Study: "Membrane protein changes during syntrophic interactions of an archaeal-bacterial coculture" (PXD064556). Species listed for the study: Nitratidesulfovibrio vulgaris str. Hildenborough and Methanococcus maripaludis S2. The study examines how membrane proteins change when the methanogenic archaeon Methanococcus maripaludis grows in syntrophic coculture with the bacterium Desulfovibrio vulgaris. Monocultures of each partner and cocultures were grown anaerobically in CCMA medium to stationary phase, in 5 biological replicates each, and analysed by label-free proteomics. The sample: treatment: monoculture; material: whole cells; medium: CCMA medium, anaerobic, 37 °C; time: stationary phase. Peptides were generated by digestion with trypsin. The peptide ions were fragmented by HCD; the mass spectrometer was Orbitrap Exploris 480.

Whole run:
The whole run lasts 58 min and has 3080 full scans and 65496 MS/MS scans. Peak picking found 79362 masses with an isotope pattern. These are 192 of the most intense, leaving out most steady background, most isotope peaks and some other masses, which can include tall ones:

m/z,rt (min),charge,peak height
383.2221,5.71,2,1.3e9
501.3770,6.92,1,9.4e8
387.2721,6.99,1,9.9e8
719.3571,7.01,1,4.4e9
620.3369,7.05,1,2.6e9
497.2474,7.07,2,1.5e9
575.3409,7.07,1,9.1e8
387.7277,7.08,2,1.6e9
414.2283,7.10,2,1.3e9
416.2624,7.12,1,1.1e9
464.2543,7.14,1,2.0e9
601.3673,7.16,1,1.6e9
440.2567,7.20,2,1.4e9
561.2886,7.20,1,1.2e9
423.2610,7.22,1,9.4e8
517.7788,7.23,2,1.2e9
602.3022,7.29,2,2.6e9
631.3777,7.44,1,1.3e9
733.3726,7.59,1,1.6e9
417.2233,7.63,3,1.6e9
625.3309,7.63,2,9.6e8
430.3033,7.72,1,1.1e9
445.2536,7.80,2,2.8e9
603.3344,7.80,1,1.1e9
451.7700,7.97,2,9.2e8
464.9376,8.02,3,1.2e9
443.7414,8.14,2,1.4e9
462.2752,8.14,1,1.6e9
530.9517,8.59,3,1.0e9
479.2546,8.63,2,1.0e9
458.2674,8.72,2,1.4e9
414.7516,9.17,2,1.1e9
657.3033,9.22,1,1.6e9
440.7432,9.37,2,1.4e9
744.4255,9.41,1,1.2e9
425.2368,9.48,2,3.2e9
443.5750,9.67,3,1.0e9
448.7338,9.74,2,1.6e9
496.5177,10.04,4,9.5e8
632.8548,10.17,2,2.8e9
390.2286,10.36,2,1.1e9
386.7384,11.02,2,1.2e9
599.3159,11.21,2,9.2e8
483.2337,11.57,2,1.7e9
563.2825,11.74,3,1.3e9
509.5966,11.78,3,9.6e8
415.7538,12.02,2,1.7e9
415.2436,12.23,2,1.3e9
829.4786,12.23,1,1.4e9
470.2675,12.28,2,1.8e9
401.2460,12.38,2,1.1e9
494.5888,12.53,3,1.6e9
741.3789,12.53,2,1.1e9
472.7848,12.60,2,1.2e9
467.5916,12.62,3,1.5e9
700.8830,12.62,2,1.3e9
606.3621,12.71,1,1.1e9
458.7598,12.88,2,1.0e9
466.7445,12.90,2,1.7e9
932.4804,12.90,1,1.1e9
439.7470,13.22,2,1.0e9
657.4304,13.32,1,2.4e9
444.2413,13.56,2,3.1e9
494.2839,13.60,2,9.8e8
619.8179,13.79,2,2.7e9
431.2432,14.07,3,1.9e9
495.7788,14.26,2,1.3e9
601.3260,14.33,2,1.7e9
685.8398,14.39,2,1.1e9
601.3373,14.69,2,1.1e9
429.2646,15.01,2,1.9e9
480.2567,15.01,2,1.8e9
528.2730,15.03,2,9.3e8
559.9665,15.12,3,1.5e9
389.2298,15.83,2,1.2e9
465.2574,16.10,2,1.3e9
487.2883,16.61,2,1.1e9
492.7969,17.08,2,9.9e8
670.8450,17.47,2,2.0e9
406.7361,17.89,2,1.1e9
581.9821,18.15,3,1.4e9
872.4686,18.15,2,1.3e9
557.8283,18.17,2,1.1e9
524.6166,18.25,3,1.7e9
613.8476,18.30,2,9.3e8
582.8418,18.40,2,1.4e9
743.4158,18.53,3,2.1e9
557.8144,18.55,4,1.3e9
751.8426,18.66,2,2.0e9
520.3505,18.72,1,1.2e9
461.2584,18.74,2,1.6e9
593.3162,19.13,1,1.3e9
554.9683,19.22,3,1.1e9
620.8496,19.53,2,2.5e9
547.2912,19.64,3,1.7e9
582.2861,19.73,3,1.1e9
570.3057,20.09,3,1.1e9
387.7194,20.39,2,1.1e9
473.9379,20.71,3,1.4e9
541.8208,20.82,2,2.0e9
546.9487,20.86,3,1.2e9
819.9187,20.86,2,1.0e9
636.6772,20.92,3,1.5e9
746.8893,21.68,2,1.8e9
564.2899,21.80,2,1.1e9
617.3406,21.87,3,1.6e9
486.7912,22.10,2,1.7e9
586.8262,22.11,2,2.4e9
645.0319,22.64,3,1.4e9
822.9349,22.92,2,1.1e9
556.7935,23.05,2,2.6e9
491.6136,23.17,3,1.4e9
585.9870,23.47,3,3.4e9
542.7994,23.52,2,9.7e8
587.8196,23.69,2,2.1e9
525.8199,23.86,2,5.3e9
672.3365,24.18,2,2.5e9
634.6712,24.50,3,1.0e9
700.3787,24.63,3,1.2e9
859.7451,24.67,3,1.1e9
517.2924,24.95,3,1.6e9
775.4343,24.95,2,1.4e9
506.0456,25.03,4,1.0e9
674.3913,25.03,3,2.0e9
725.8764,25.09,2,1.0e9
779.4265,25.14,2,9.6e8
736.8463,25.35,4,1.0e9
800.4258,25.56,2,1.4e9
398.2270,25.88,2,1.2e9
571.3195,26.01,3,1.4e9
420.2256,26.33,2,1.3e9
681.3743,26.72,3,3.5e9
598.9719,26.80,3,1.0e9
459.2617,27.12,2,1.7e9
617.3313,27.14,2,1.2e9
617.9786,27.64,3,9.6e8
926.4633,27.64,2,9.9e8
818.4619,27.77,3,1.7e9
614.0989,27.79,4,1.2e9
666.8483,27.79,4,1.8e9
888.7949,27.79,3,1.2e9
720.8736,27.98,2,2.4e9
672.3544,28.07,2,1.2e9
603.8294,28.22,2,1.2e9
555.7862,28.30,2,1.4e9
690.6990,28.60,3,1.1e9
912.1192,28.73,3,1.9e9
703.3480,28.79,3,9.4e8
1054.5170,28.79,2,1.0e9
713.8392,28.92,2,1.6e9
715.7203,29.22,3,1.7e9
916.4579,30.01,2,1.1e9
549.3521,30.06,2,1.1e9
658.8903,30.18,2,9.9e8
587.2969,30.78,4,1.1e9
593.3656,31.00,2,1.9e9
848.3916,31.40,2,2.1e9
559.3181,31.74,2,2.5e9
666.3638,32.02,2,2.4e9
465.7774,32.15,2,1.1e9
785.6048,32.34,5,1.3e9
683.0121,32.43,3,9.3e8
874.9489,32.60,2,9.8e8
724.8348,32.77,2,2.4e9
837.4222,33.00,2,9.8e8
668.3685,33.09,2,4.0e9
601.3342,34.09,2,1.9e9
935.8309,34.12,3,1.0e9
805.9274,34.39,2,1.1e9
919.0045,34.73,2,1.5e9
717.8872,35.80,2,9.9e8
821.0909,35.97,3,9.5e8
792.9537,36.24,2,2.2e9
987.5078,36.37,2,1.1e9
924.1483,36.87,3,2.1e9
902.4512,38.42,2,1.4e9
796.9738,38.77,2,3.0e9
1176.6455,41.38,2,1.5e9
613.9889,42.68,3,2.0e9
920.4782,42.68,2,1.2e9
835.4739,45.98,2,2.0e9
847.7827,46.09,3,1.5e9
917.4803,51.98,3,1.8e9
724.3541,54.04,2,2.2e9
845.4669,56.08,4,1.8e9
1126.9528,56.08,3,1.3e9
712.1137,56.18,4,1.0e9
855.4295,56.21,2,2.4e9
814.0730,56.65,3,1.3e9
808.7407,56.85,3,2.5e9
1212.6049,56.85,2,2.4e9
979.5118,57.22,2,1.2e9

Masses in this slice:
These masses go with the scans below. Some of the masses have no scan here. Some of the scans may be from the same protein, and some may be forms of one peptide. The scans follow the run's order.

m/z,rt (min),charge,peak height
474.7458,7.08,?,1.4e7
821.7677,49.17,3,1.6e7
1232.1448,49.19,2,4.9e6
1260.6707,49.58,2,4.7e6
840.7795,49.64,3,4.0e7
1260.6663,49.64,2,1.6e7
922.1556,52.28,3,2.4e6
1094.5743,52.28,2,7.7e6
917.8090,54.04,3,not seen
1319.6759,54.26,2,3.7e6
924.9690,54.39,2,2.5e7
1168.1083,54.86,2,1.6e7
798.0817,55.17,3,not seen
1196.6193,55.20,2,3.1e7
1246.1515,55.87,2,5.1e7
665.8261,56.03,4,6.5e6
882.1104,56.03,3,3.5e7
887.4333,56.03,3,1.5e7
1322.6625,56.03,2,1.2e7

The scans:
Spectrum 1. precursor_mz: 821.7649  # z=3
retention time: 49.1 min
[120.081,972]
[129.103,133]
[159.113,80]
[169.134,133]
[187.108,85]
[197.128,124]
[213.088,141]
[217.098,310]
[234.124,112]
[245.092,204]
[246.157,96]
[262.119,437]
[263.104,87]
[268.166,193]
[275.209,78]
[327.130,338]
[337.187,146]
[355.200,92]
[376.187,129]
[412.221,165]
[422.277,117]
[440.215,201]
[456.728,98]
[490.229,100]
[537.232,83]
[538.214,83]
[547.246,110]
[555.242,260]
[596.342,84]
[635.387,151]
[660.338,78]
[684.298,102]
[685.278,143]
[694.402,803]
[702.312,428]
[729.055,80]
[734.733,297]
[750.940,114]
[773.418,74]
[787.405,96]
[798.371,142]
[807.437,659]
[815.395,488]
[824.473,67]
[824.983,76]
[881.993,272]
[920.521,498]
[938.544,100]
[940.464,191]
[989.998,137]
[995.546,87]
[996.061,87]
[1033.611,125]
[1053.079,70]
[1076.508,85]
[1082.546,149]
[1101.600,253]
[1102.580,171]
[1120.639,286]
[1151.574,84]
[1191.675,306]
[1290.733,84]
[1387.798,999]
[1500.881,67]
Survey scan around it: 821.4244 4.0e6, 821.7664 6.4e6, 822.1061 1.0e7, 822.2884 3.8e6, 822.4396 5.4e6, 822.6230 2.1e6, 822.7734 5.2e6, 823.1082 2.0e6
Fragment ions: 275.209 = y2 +KK, 422.277 = y3 +F, 635.387 = y5 +NV, 807.437 = y7 +GD, 920.521 = y8 +L, 1033.611 = y9 +L, 1120.639 = y10 +S, 1191.675 = y11 +A, 596.342 = y11²⁺, 1290.733 = y12 +V, 1387.798 = y13 +P, 694.402 = y13²⁺, 1500.881 = y14 +I, 750.940 = y14²⁺, 824.473 = y15²⁺ +F, 881.993 = y16²⁺ +D, 995.546 = y18²⁺ +NI, 1053.079 = y19²⁺ +D, 1101.600 = y20²⁺ +P, 734.733 = y20³⁺, 262.119 = b2 +FN, 1076.508 = b9, 129.103 = y1-H2O, 245.092 = b2-NH3, 684.298 = b6-NH3, 234.124 = a2, 169.134 = int(PV-CO), 197.128 = int(PV), 213.088 = int(PD), 263.104 = int(DF), 268.166 = int(PVA), 327.130 = int(NPD), 355.200 = int(PVAS), 376.187 = int(IDF), 440.215 = int(PDNI), 490.229 = int(NIDF), 555.242 = int(PDNID), 702.312 = int(PDNIDF), 120.081 = immonium F
Proposed peptide: FNPDNIDFIPVASLLGDNVFKK
Confidence in the match: highly likely
Competing matches: none

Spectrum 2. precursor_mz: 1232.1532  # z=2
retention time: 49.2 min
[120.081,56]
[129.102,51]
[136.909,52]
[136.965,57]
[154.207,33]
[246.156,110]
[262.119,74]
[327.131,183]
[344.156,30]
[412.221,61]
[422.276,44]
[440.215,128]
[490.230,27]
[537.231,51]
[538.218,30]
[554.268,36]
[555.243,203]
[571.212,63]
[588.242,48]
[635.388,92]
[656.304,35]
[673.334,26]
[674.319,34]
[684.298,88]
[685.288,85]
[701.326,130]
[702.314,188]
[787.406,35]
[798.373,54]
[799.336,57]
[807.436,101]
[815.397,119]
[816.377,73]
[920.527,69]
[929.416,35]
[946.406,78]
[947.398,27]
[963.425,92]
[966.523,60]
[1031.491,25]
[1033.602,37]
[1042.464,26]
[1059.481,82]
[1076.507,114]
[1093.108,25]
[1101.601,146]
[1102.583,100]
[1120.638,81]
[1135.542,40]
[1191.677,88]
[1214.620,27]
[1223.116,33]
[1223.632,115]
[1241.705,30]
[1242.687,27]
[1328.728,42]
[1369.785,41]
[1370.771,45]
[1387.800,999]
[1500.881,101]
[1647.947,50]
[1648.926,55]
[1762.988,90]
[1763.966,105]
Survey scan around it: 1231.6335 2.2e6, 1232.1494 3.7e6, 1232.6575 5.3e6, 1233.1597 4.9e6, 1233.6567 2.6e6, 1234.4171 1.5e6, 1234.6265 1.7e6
The same neutral mass as scan 1, at another charge and at about the same time. Shared peaks include scan 1's y7, y8, y9, y10, y11, y13, y14 and y20²⁺.
Fragment ions: 422.276 = y3 +FKK, 635.388 = y5 +NV, 807.436 = y7 +GD, 920.527 = y8 +L, 1033.602 = y9 +L, 1120.638 = y10 +S, 1191.677 = y11 +A, 1387.800 = y13 +PV, 1500.881 = y14 +I, 1647.947 = y15 +F, 1762.988 = y16 +D, 1101.601 = y20²⁺, 262.119 = b2 +FN, 588.242 = b5 +PDN, 701.326 = b6 +I, 963.425 = b8 +DF, 1076.507 = b9 +I, 129.102 = y1-H2O, 1369.785 = y13-H2O, 1370.771 = y13-NH3, 571.212 = b5-NH3, 684.298 = b6-NH3, 799.336 = b7-NH3, 946.406 = b8-NH3, 1059.481 = b9-NH3, 673.334 = a6, 1223.632 = precursor-NH3²⁺, 327.131 = int(NPD), 440.215 = int(PDNI), 490.230 = int(NIDF), 555.243 = int(PDNID), 702.314 = int(PDNIDF), 120.081 = immonium F
Proposed peptide: FNPDNIDFIPVASLLGDNVFKK
Confidence in the match: almost certain
Competing matches: none

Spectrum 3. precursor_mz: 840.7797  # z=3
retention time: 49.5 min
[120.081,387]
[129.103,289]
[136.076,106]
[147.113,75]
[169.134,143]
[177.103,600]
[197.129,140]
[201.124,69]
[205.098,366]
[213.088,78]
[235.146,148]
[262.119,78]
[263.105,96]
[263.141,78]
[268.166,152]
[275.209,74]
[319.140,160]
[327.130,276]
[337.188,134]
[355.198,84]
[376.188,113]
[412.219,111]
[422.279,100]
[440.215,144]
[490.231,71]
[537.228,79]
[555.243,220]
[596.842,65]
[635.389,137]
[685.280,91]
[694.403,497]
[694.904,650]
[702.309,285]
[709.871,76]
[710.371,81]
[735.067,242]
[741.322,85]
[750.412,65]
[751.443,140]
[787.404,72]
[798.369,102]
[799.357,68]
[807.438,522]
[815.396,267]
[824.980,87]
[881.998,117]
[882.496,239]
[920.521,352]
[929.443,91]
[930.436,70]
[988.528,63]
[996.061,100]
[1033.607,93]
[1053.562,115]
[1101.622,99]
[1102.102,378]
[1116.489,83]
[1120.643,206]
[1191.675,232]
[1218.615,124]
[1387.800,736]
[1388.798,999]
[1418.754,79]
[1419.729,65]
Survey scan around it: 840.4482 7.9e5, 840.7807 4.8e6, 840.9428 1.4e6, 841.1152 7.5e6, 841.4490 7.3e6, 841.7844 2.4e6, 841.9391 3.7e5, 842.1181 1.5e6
Compared with scan 2, the neutral mass is about 57.03 Da heavier. Shared peaks include that scan's y3, y5, y7, y8, y9, y10, y11 and y13. Moved by the same mass: that scan's b2 to 319.140 (b3 here).
Fragment ions: 147.113 = y1 +K, 275.209 = y2 +K, 422.279 = y3 +F, 635.389 = y5 +NV, 750.412 = y6 +D, 807.438 = y7 +G, 920.521 = y8 +L, 1033.607 = y9 +L, 1120.643 = y10 +S, 1191.675 = y11 +A, 1387.800 = y13 +PV, 694.403 = y13²⁺, 881.998 = y16²⁺ +DFI, 205.098 = b2 +GF, 319.140 = b3 +N, 129.103 = y1-H2O, 741.322 = b7-NH3, 177.103 = a2, 169.134 = int(PV-CO), 197.129 = int(PV), 201.124 = int(SL), 213.088 = int(PD), 262.119 = int(FN), 263.105 = int(DF), 268.166 = int(PVA), 327.130 = int(NPD), 355.198 = int(PVAS), 376.188 = int(IDF), 440.215 = int(PDNI), 490.231 = int(NIDF), 555.243 = int(PDNID), 702.309 = int(PDNIDF), 120.081 = immonium F, 694.904 = y13²⁺ isotope, 882.496 = y16²⁺ isotope, 1388.798 = y13 isotope
Proposed peptide: GFNPDNIDFIPVASLLGDNVFKK
Confidence in the match: almost certain
Competing matches: none

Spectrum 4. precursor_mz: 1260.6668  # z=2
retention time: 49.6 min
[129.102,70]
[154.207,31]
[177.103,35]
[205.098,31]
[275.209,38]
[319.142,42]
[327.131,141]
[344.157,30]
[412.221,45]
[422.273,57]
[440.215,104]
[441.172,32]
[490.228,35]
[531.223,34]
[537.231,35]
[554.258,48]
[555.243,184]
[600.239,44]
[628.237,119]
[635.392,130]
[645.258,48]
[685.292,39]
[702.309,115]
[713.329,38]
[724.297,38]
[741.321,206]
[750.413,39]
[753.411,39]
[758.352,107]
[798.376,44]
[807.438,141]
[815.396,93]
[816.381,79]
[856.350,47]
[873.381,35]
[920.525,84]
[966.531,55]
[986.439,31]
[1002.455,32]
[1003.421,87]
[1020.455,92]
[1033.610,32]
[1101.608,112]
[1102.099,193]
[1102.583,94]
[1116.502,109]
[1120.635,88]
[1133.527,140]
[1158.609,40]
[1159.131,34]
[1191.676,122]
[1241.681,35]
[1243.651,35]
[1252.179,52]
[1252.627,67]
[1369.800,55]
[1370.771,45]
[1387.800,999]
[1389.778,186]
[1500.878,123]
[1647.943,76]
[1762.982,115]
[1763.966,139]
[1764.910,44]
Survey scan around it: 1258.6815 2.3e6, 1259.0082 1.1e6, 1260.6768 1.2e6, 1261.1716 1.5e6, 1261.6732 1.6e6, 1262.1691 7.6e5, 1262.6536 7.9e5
Same neutral mass as scan 3, in a different charge state and at about the same time. Shared peaks include that scan's y5, y6, y7, y8, y9, y10, y11 and y13.
Fragment ions: 275.209 = y2 +KK, 422.273 = y3 +F, 635.392 = y5 +NV, 750.413 = y6 +D, 807.438 = y7 +G, 920.525 = y8 +L, 1033.610 = y9 +L, 1120.635 = y10 +S, 1191.676 = y11 +A, 1387.800 = y13 +PV, 1500.878 = y14 +I, 1647.943 = y15 +F, 1762.982 = y16 +D, 1101.608 = y20²⁺, 1158.609 = y21²⁺ +N, 205.098 = b2 +GF, 319.142 = b3 +N, 531.223 = b5 +PD, 645.258 = b6 +N, 758.352 = b7 +I, 873.381 = b8 +D, 1020.455 = b9 +F, 1133.527 = b10 +I, 129.102 = y1-H2O, 1369.800 = y13-H2O, 1370.771 = y13-NH3, 628.237 = b6-NH3, 741.321 = b7-NH3, 856.350 = b8-NH3, 1003.421 = b9-NH3, 1116.502 = b10-NH3, 177.103 = a2, 327.131 = int(NPD), 440.215 = int(PDNI), 441.172 = int(NPDN), 490.228 = int(NIDF), 555.243 = int(PDNID), 702.309 = int(PDNIDF)
Proposed peptide: GFNPDNIDFIPVASLLGDNVFKK
Confidence in the match: almost certain
Competing matches: none

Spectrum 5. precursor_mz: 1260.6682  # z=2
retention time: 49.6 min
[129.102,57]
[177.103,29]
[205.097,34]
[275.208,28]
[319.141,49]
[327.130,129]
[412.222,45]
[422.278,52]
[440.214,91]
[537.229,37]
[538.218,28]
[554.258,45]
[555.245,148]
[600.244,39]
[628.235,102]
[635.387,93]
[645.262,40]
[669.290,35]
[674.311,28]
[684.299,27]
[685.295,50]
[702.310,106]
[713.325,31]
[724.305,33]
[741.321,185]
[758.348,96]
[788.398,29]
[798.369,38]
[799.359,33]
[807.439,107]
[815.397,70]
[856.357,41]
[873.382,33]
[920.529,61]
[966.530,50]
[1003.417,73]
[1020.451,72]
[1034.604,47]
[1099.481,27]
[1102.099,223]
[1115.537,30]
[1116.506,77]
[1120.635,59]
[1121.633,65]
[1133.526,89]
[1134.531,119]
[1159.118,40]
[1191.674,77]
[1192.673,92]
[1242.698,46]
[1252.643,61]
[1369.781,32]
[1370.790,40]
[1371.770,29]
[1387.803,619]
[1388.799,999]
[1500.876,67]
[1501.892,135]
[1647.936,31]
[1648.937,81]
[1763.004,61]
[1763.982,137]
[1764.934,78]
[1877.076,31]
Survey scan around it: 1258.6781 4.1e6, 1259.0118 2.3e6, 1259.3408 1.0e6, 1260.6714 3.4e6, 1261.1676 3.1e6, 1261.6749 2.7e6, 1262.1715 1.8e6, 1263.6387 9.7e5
The same precursor as scan 4 and at about the same time. Shared peaks include scan 4's y7, y8, y10, y11, y13, y14, y15 and y16.
Fragment ions: 275.208 = y2 +KK, 422.278 = y3 +F, 635.387 = y5 +NV, 807.439 = y7 +GD, 920.529 = y8 +L, 1120.635 = y10 +SL, 1191.674 = y11 +A, 1387.803 = y13 +PV, 1500.876 = y14 +I, 1647.936 = y15 +F, 1763.004 = y16 +D, 205.097 = b2 +GF, 319.141 = b3 +N, 645.262 = b6 +PDN, 758.348 = b7 +I, 873.382 = b8 +D, 1020.451 = b9 +F, 1133.526 = b10 +I, 129.102 = y1-H2O, 1369.781 = y13-H2O, 1370.790 = y13-NH3, 628.235 = b6-NH3, 741.321 = b7-NH3, 856.357 = b8-NH3, 1003.417 = b9-NH3, 1115.537 = b10-H2O, 1116.506 = b10-NH3, 177.103 = a2, 327.130 = int(NPD), 440.214 = int(PDNI), 555.245 = int(PDNID), 702.310 = int(PDNIDF), 1121.633 = y10 isotope, 1134.531 = b10 isotope, 1192.673 = y11 isotope, 1388.799 = y13 isotope
Proposed peptide: GFNPDNIDFIPVASLLGDNVFKK
Confidence in the match: almost certain
Competing matches: none

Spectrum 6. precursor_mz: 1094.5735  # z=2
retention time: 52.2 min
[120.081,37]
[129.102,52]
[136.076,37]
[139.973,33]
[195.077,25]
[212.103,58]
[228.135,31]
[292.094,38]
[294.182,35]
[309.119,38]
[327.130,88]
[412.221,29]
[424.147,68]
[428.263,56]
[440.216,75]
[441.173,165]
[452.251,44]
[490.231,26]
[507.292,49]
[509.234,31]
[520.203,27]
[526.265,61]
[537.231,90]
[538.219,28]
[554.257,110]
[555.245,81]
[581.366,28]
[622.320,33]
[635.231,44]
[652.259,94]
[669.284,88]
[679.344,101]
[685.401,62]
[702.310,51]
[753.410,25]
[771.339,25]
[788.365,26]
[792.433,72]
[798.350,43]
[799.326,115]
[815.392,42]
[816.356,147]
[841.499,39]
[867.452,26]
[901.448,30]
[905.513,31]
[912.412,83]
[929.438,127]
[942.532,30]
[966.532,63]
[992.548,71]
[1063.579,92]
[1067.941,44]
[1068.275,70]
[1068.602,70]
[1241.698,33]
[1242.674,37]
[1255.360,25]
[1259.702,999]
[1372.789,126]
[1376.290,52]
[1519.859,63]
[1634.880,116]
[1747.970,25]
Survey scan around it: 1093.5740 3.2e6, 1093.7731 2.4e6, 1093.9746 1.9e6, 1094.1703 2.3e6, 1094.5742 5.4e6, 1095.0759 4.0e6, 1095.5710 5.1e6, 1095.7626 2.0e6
Fragment ions: 294.182 = y2 +FK, 507.292 = y4 +NV, 622.320 = y5 +D, 679.344 = y6 +G, 792.433 = y7 +L, 905.513 = y8 +L, 992.548 = y9 +S, 1063.579 = y10 +A, 1259.702 = y12 +PV, 1372.789 = y13 +I, 1519.859 = y14 +F, 1634.880 = y15 +D, 1747.970 = y16 +I, 212.103 = b2 +NP, 327.130 = b3 +D, 441.173 = b4 +N, 554.257 = b5 +I, 669.284 = b6 +D, 816.356 = b7 +F, 929.438 = b8 +I, 129.102 = y1-H2O, 1241.698 = y12-H2O, 1242.674 = y12-NH3, 195.077 = b2-NH3, 309.119 = b3-H2O, 424.147 = b4-NH3, 537.231 = b5-NH3, 652.259 = b6-NH3, 798.350 = b7-H2O, 799.326 = b7-NH3, 912.412 = b8-NH3, 526.265 = a5, 901.448 = a8, 228.135 = int(NI), 440.216 = int(PDNI), 490.231 = int(NIDF), 555.245 = int(PDNID), 581.366 = int(PVASLL), 702.310 = int(PDNIDF), 120.081 = immonium F
Proposed peptide: NPDNIDFIPVASLLGDNVFK
Confidence in the match: almost certain
Competing matches: none

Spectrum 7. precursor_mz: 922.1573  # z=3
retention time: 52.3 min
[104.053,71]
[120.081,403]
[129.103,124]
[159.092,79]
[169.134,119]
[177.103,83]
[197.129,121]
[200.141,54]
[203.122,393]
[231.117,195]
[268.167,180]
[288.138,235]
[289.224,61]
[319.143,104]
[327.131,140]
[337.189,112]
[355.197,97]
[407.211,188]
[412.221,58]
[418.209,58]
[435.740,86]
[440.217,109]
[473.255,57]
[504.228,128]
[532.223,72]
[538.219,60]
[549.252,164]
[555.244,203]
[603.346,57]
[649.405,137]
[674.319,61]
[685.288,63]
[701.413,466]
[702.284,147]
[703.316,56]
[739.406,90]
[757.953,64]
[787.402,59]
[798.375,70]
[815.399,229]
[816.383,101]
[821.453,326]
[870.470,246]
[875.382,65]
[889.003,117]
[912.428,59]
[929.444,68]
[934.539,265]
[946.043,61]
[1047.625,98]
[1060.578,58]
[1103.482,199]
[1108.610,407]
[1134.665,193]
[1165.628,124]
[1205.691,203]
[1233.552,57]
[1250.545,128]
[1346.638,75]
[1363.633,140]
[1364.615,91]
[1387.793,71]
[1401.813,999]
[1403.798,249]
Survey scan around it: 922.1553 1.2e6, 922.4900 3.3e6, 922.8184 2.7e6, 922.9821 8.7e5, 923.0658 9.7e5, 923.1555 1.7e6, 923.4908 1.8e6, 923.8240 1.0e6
Fragment ions: 289.224 = y2 +K[+14.0157]K, 649.405 = y5 +NVF, 821.453 = y7 +GD, 934.539 = y8 +L, 1047.625 = y9 +L, 1134.665 = y10 +S, 1205.691 = y11 +A, 603.346 = y11²⁺, 1401.813 = y13 +PV, 701.413 = y13²⁺, 757.953 = y14²⁺ +I, 889.003 = y16²⁺ +DF, 1108.610 = y20²⁺, 1165.628 = y21²⁺ +N, 231.117 = b2 +MV, 288.138 = b3 +G, 549.252 = b5 +FN, 875.382 = b8 +PDN, 1103.482 = b10 +ID, 1250.545 = b11 +F, 1363.633 = b12 +I, 129.103 = y1-H2O, 532.223 = b5-NH3, 203.122 = a2, 169.134 = int(PV-CO), 197.129 = int(PV), 268.167 = int(PVA), 319.143 = int(GFN), 327.131 = int(NPD), 355.197 = int(PVAS), 418.209 = int(VGFN), 440.217 = int(PDNI), 555.244 = int(PDNID), 104.053 = immonium M, 120.081 = immonium F
Proposed peptide: MVGFNPDNIDFIPVASLLGDNVFK[+14.0157]K
Confidence in the match: highly likely
Competing matches: none

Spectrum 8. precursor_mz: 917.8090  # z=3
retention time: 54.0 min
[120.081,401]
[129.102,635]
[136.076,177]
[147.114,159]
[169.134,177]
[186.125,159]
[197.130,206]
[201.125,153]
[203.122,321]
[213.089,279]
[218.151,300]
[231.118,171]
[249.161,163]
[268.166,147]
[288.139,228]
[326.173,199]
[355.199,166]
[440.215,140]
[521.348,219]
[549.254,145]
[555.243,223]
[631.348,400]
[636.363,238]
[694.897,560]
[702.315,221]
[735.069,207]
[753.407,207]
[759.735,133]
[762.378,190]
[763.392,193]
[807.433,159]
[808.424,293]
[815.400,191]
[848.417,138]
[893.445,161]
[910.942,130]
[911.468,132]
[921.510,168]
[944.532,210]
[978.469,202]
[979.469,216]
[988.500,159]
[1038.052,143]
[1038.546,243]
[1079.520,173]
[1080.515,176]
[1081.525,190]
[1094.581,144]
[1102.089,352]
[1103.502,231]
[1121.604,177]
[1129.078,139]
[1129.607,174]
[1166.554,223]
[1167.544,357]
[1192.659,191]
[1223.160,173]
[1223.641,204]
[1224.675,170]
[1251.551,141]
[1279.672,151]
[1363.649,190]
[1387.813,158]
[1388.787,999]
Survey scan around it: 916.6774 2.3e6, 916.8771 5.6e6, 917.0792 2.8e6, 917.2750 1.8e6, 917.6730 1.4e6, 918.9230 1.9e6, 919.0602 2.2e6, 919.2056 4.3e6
Against scan 7, the neutral mass is about 13.04 Da lighter. Recurring here: scan 7's b2, b3, b5, b10 and b12. Moved by the same mass, divided by the ion's charge: that scan's y7 to 808.424, y8 to 921.510, y11 to 1192.659, y13 to 1388.787, y13²⁺ to 694.897.
Fragment ions: 147.114 = y1 +K, 521.348 = y4 +VFK, 808.424 = y7 +GDN[+0.9840], 921.510 = y8 +L, 1192.659 = y11 +ASL, 1388.787 = y13 +PV, 694.897 = y13²⁺, 1102.089 = y20²⁺, 231.118 = b2 +MV, 288.139 = b3 +G, 549.254 = b5 +FN, 1103.502 = b10, 1363.649 = b12 +FI, 129.102 = y1-H2O, 1223.641 = y22-H2O²⁺, 203.122 = a2, 268.166 = int(PVA), 355.199 = int(PVAS), 440.215 = int(PDNI), 555.243 = int(PDNID), 702.315 = int(PDNIDF), 120.081 = immonium F
Proposed peptide: MVGFNPDNIDFIPVASLLGDN[+0.9840]VFKK
Confidence in the match: highly likely
Competing matches: none

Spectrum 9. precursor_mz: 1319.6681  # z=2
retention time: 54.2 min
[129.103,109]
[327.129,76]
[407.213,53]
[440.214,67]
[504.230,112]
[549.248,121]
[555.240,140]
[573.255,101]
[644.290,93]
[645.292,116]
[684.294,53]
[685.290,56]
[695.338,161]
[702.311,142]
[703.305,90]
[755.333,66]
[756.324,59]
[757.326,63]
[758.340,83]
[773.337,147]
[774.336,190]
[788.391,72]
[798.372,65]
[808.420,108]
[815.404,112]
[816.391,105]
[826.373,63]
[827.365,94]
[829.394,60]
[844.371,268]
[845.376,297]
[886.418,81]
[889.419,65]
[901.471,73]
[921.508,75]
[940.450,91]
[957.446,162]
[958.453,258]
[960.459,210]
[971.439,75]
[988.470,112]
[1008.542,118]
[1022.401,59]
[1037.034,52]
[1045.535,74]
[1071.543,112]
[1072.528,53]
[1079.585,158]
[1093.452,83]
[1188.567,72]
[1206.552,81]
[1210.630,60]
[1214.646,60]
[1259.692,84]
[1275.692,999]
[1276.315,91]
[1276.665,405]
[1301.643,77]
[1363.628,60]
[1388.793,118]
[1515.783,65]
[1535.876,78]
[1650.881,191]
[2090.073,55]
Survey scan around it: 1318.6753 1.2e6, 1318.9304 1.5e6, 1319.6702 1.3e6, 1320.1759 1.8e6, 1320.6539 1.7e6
Fragment ions: no ion series assigned
Proposed peptide: none found

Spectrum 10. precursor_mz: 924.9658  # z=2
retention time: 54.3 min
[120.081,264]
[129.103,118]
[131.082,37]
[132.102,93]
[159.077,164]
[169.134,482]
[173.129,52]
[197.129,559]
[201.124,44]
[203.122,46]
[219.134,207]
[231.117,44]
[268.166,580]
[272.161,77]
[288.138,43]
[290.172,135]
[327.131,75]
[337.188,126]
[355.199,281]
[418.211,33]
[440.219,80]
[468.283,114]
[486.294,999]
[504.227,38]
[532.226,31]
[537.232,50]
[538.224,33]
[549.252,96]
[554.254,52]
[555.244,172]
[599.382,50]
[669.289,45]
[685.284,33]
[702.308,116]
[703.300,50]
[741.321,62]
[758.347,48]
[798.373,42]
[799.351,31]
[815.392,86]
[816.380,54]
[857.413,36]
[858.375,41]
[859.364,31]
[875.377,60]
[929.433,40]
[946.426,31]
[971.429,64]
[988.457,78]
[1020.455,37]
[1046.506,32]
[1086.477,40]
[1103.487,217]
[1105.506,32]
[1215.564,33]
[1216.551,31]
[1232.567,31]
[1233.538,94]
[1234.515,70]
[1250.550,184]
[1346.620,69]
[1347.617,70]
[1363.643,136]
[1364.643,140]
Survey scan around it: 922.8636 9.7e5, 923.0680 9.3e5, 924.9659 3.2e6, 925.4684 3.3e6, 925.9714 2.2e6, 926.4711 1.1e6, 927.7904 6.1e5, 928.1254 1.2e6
Compared with scan 8, this peptide measures about 902.49 Da lighter. Shared peaks include that scan's b2, b3, b5, b10 and b12. Moved by the same mass: scan 8's y11 to 290.172 (y3 here), y13 to 486.294 (y5 here).
Fragment ions: 132.102 = y1 +L, 219.134 = y2 +S, 290.172 = y3 +A, 486.294 = y5 +PV, 599.382 = y6 +I, 231.117 = b2 +MV, 288.138 = b3 +G, 549.252 = b5 +FN, 875.377 = b8 +PDN, 988.457 = b9 +I, 1103.487 = b10 +D, 1250.550 = b11 +F, 1363.643 = b12 +I, 201.124 = y2-H2O, 272.161 = y3-H2O, 468.283 = y5-H2O, 532.226 = b5-NH3, 971.429 = b9-NH3, 1233.538 = b11-NH3, 1346.620 = b12-NH3, 203.122 = a2, 131.082 = int(AS-CO), 159.077 = int(AS), 169.134 = int(PV-CO), 197.129 = int(PV), 268.166 = int(PVA), 327.131 = int(NPD), 355.199 = int(PVAS), 418.211 = int(VGFN), 440.219 = int(PDNI), 555.244 = int(PDNID), 702.308 = int(PDNIDF), 120.081 = immonium F, 1347.617 = b12-NH3 isotope, 1364.643 = b12 isotope
Proposed peptide: MVGFNPDNIDFIPVASL
Confidence in the match: almost certain
Competing matches: none

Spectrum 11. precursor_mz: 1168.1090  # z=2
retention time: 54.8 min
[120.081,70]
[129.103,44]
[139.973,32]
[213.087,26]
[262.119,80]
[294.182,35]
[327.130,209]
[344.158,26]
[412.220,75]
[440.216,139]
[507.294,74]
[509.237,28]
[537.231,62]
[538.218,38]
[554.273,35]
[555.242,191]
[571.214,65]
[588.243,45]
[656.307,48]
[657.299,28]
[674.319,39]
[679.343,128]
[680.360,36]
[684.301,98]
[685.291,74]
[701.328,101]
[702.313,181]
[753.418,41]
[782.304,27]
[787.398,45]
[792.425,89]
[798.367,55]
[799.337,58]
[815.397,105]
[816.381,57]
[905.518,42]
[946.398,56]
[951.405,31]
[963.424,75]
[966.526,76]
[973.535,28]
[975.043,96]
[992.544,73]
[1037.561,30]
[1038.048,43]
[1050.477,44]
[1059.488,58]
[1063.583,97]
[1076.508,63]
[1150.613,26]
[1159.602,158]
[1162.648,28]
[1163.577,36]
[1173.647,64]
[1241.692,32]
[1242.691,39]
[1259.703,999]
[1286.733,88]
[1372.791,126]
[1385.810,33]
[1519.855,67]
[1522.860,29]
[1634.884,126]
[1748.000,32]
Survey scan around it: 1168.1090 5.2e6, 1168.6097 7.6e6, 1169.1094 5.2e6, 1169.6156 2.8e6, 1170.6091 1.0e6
Against scan 1, this peptide measures about 128.07 Da lighter. The peaks in common include that scan's b2 and b9. Shifted by that mass: that scan's y11 to 1063.583 (y10 here), y12 to 1162.648 (y11 here), y13 to 1259.703 (y12 here), y14 to 1372.791 (y13 here).
Fragment ions: 294.182 = y2 +FK, 507.294 = y4 +NV, 679.343 = y6 +GD, 792.425 = y7 +L, 905.518 = y8 +L, 992.544 = y9 +S, 1063.583 = y10 +A, 1162.648 = y11 +V, 1259.703 = y12 +P, 1372.791 = y13 +I, 1519.855 = y14 +F, 1634.884 = y15 +D, 262.119 = b2 +FN, 588.243 = b5 +PDN, 701.328 = b6 +I, 963.424 = b8 +DF, 1076.508 = b9 +I, 129.103 = y1-H2O, 1241.692 = y12-H2O, 571.214 = b5-NH3, 684.301 = b6-NH3, 946.398 = b8-NH3, 1059.488 = b9-NH3, 1159.602 = precursor-NH3²⁺, 213.087 = int(PD), 327.130 = int(NPD), 440.216 = int(PDNI), 555.242 = int(PDNID), 702.313 = int(PDNIDF), 120.081 = immonium F, 1242.691 = y12-H2O isotope
Proposed peptide: FNPDNIDFIPVASLLGDNVFK
Confidence in the match: almost certain
Competing matches: none

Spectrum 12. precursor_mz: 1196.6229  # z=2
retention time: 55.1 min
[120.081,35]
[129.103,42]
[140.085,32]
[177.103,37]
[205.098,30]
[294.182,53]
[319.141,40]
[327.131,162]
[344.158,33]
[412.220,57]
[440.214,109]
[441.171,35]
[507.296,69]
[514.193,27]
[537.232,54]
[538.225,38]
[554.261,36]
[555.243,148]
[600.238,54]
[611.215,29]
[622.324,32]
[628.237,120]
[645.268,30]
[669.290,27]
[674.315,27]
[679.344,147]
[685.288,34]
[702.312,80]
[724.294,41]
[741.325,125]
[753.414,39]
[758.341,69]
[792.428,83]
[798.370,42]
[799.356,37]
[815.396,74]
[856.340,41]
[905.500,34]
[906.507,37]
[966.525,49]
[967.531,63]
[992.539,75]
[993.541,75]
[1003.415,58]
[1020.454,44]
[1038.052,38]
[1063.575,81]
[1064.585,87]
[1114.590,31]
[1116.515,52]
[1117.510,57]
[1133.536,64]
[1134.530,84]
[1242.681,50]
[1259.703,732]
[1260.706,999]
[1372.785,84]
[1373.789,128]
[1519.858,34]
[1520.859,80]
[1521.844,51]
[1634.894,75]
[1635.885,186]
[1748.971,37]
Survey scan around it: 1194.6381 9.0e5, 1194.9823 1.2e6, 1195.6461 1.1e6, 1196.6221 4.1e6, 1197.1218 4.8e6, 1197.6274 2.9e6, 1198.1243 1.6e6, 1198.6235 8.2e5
Compared with scan 11, the neutral mass is about 57.03 Da heavier. Recurring here: scan 11's y7, y8, y9, y10, y12, y13, y14 and y15. Shifted by that mass: scan 11's b2 to 319.141 (b3 here), b5 to 645.268 (b6 here), b6 to 758.341 (b7 here), b8 to 1020.454 (b9 here), b9 to 1133.536 (b10 here).
Fragment ions: 294.182 = y2 +FK, 507.296 = y4 +NV, 622.324 = y5 +D, 679.344 = y6 +G, 792.428 = y7 +L, 905.500 = y8 +L, 992.539 = y9 +S, 1063.575 = y10 +A, 1259.703 = y12 +PV, 1372.785 = y13 +I, 1519.858 = y14 +F, 1634.894 = y15 +D, 205.098 = b2 +GF, 319.141 = b3 +N, 645.268 = b6 +PDN, 758.341 = b7 +I, 1020.454 = b9 +DF, 1133.536 = b10 +I, 129.103 = y1-H2O, 1242.681 = y12-NH3, 514.193 = b5-NH3, 628.237 = b6-NH3, 741.325 = b7-NH3, 856.340 = b8-NH3, 1003.415 = b9-NH3, 1116.515 = b10-NH3, 177.103 = a2, 327.131 = int(NPD), 440.214 = int(PDNI), 441.171 = int(NPDN), 555.243 = int(PDNID), 702.312 = int(PDNIDF), 120.081 = immonium F, 906.507 = y8 isotope, 993.541 = y9 isotope, 1064.585 = y10 isotope, 1117.510 = b10-NH3 isotope, 1134.530 = b10 isotope, 1260.706 = y12 isotope, 1373.789 = y13 isotope
Proposed peptide: GFNPDNIDFIPVASLLGDNVFK
Confidence in the match: almost certain
Competing matches: none

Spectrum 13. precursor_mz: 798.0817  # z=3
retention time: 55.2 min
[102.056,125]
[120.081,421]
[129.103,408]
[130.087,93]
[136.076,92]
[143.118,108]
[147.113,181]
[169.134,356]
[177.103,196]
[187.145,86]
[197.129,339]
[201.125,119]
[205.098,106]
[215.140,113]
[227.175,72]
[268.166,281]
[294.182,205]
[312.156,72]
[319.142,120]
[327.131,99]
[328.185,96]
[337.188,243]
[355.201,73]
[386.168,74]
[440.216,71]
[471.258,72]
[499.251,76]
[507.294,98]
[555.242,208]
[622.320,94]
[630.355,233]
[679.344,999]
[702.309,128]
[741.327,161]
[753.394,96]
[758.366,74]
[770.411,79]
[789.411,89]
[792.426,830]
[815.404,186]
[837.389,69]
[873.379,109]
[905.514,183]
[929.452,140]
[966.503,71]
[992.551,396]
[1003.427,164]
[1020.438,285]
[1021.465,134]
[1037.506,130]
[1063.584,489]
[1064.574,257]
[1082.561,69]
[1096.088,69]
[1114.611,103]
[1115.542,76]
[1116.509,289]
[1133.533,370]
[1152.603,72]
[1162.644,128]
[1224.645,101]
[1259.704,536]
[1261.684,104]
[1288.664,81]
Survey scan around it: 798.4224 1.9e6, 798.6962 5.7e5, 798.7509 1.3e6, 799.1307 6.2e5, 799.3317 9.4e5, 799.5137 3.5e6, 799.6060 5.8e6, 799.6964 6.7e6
Same neutral mass as scan 12, in a different charge state and at about the same time. The peaks in common include scan 12's y4, y5, y6, y7, y8, y9, y10 and y12.
Fragment ions: 147.113 = y1 +K, 294.182 = y2 +F, 197.129 = y3²⁺ +V, 507.294 = y4 +N, 622.320 = y5 +D, 679.344 = y6 +G, 792.426 = y7 +L, 905.514 = y8 +L, 992.551 = y9 +S, 1063.584 = y10 +A, 1162.644 = y11 +V, 1259.704 = y12 +P, 630.355 = y12²⁺, 205.098 = b2 +GF, 319.142 = b3 +N, 873.379 = b8, 1020.438 = b9 +F, 1133.533 = b10 +I, 129.103 = y1-H2O, 130.087 = y1-NH3, 741.327 = b7-NH3, 1003.427 = b9-NH3, 1116.509 = b10-NH3, 177.103 = a2, 201.125 = int(SL), 227.175 = int(LL), 268.166 = int(PVA), 327.131 = int(NPD), 355.201 = int(PVAS), 386.168 = int(GDNV), 440.216 = int(PDNI), 555.242 = int(PDNID), 702.309 = int(PDNIDF), 120.081 = immonium F
Proposed peptide: GFNPDNIDFIPVASLLGDNVFK
Confidence in the match: almost certain
Competing matches: none

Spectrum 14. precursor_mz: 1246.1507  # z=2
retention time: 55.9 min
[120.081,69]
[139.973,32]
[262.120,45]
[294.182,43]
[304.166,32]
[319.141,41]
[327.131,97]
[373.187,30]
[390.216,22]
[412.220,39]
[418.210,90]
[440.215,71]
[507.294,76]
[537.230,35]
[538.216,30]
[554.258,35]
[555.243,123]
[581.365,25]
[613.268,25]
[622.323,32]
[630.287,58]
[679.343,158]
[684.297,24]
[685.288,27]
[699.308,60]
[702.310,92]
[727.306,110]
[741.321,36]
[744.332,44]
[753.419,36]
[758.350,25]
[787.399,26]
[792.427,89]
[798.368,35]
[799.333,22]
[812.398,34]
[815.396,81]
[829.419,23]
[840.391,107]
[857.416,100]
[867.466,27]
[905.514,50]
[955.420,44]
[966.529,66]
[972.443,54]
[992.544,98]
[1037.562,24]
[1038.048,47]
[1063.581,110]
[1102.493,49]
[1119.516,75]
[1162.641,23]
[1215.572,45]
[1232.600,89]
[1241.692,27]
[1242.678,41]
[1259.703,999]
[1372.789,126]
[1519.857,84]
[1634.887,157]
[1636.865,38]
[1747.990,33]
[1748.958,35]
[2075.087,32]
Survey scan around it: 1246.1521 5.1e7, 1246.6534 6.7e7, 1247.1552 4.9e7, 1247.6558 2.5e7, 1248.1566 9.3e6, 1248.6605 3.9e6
Compared with scan 12, the neutral mass is about 99.06 Da heavier. Shared peaks include that scan's y7, y8, y9, y10, y12, y13, y14 and y15. Shifted by that mass: that scan's b6 to 744.332 (b7 here), b7 to 857.416 (b8 here), b9 to 1119.516 (b10 here), b10 to 1232.600 (b11 here).
Fragment ions: 294.182 = y2 +FK, 507.294 = y4 +NV, 622.323 = y5 +D, 679.343 = y6 +G, 792.427 = y7 +L, 905.514 = y8 +L, 992.544 = y9 +S, 1063.581 = y10 +A, 1162.641 = y11 +V, 1259.703 = y12 +P, 1372.789 = y13 +I, 1519.857 = y14 +F, 1634.887 = y15 +D, 304.166 = b3 +VGF, 418.210 = b4 +N, 630.287 = b6 +PD, 744.332 = b7 +N, 857.416 = b8 +I, 972.443 = b9 +D, 1119.516 = b10 +F, 1232.600 = b11 +I, 1241.692 = y12-H2O, 1242.678 = y12-NH3, 613.268 = b6-NH3, 727.306 = b7-NH3, 840.391 = b8-NH3, 955.420 = b9-NH3, 1102.493 = b10-NH3, 1215.572 = b11-NH3, 390.216 = a4, 829.419 = a8, 262.120 = int(FN), 319.141 = int(GFN), 327.131 = int(NPD), 440.215 = int(PDNI), 555.243 = int(PDNID), 581.365 = int(PVASLL), 702.310 = int(PDNIDF), 120.081 = immonium F
Proposed peptide: VGFNPDNIDFIPVASLLGDNVFK
Confidence in the match: almost certain
Competing matches: none

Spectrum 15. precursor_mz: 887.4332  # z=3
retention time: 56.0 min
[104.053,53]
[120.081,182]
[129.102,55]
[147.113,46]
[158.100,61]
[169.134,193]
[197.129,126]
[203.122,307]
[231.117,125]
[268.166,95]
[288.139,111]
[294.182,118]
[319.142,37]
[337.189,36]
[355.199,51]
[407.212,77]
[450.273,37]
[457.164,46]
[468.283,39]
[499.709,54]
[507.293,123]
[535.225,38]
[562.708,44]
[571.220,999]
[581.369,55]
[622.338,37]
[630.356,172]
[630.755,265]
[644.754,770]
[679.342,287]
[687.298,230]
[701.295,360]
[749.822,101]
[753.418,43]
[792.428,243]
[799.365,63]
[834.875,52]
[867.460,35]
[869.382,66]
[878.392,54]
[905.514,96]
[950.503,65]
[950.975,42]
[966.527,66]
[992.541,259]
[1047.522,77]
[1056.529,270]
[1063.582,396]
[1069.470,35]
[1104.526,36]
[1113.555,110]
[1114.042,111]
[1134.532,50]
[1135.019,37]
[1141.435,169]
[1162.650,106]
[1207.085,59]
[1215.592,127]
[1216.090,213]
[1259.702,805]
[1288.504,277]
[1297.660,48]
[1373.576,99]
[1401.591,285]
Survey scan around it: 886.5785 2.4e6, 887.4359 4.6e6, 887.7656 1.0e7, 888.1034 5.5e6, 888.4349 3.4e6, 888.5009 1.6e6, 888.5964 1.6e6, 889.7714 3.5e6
Compared with scan 14, this peptide measures about 168.99 Da heavier. Recurring here: that scan's y4, y6, y7, y8, y9, y10, y11 and y12. Shifted by that mass: that scan's b9 to 1141.435 (b10 here), b10 to 1288.504 (b11 here), b11 to 1401.591 (b12 here).
Fragment ions: 147.113 = y1 +K, 294.182 = y2 +F, 197.129 = y3²⁺ +V, 507.293 = y4 +N, 679.342 = y6 +GD, 792.428 = y7 +L, 905.514 = y8 +L, 992.541 = y9 +S, 1063.582 = y10 +A, 1162.650 = y11 +V, 1259.702 = y12 +P, 630.356 = y12²⁺, 1056.529 = y19²⁺, 1113.555 = y20²⁺ +N, 1215.592 = y22²⁺ +GF, 231.117 = b2 +MV, 288.139 = b3 +G, 1141.435 = b10, 1288.504 = b11 +F, 1401.591 = b12 +I, 129.102 = y1-H2O, 1047.522 = y19-H2O²⁺, 1207.085 = y22-NH3²⁺, 203.122 = a2, 268.166 = int(PVA), 319.142 = int(GFN), 355.199 = int(PVAS), 468.283 = int(PVASL), 581.369 = int(PVASLL), 104.053 = immonium M, 120.081 = immonium F, 1216.090 = y22²⁺ isotope
Proposed peptide: MVGFNPDNIDFIPVASLLGDNVFK, carrying a calcium ion in place of two protons (+37.947 Da) at an undetermined site
Confidence in the match: highly likely
Competing matches: none

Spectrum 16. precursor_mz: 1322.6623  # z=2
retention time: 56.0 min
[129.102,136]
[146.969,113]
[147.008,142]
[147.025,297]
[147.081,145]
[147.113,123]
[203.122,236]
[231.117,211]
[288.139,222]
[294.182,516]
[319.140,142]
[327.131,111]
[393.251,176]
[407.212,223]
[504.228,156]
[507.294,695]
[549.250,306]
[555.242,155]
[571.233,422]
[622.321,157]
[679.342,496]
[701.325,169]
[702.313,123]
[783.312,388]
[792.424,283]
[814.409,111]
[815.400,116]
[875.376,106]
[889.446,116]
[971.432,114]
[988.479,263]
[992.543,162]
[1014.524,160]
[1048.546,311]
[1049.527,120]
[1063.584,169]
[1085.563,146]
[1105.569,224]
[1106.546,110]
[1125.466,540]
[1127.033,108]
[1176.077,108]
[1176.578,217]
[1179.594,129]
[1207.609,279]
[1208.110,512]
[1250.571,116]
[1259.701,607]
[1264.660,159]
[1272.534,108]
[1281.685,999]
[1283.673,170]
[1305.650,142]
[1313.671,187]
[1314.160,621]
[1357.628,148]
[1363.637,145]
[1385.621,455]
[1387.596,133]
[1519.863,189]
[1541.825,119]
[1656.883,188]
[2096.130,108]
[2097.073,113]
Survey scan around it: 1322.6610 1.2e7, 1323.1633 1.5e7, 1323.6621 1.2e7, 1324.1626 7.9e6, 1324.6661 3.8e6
Compared with scan 15, this peptide measures about 15.97 Da lighter. Recurring here: that scan's y1, y2, y4, y6, y7, y9, y10 and y12. Shifted by that mass, divided by the ion's charge: that scan's b10 to 1125.466, b11 to 1272.534, b12 to 1385.621, y19²⁺ to 1048.546, y20²⁺ to 1105.569.
Fragment ions: 147.113 = y1 +K, 294.182 = y2 +F, 393.251 = y3 +V, 507.294 = y4 +N, 622.321 = y5 +D, 679.342 = y6 +G, 792.424 = y7 +L, 992.543 = y9 +SL, 1063.584 = y10 +A, 1259.701 = y12 +PV, 1519.863 = y14 +FI, 1048.546 = y19²⁺, 1105.569 = y20²⁺ +N, 1207.609 = y22²⁺ +GF, 231.117 = b2 +MV, 288.139 = b3 +G, 549.250 = b5 +FN, 875.376 = b8 +PDN, 1125.466 = b10 +ID[+21.9819], 1272.534 = b11 +F, 1385.621 = b12 +I, 129.102 = y1-H2O, 971.432 = b9-NH3, 203.122 = a2, 1357.628 = a12, 1314.160 = precursor-NH3²⁺, 319.140 = int(GFN), 327.131 = int(NPD), 1208.110 = y22²⁺ isotope
Proposed peptide: MVGFNPDNIDFIPVASLLGDNVFK with a sodium ion in place of a proton (+21.982 Da) (unlocalised)
Confidence in the match: highly likely
Competing matches: none

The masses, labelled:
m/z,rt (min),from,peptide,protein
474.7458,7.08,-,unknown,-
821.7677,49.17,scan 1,FNPDNIDFIPVASLLGDNVFKK,tuf
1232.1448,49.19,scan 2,FNPDNIDFIPVASLLGDNVFKK,tuf
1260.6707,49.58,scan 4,GFNPDNIDFIPVASLLGDNVFKK,tuf
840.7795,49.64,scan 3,GFNPDNIDFIPVASLLGDNVFKK,tuf
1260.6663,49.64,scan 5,GFNPDNIDFIPVASLLGDNVFKK,tuf
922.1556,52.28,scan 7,MVGFNPDNIDFIPVASLLGDNVFK[+14.0157]K,tuf
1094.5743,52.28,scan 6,NPDNIDFIPVASLLGDNVFK,tuf
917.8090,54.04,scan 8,MVGFNPDNIDFIPVASLLGDN[+0.9840]VFKK,tuf
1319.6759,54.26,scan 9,unknown,-
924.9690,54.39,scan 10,MVGFNPDNIDFIPVASL,tuf
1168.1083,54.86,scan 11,FNPDNIDFIPVASLLGDNVFK,tuf
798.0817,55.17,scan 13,GFNPDNIDFIPVASLLGDNVFK,tuf
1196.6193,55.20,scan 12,GFNPDNIDFIPVASLLGDNVFK,tuf
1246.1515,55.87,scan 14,VGFNPDNIDFIPVASLLGDNVFK,tuf
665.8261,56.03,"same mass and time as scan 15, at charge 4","MVGFNPDNIDFIPVASLLGDNVFK and a calcium ion in place of two protons (+37.947 Da), position not fixed by the fragments",tuf
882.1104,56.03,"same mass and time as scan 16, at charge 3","MVGFNPDNIDFIPVASLLGDNVFK and a sodium ion in place of a proton (+21.982 Da), position not fixed by the fragments",tuf
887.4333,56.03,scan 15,"MVGFNPDNIDFIPVASLLGDNVFK, carrying a calcium ion in place of two protons (+37.947 Da) at an undetermined site",tuf
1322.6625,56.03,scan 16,MVGFNPDNIDFIPVASLLGDNVFK + a sodium ion in place of a proton (+21.982 Da) (site open),tuf

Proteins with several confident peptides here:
- Scans 1, 2, 3, 4, 5, 6, 7, 8, 10, 11, 12, 13, 14, 15 and 16: 9 peptides of Elongation factor 1-alpha (tuf, Q6LXI1). These scans cover residues 175-199 of its 428 residues.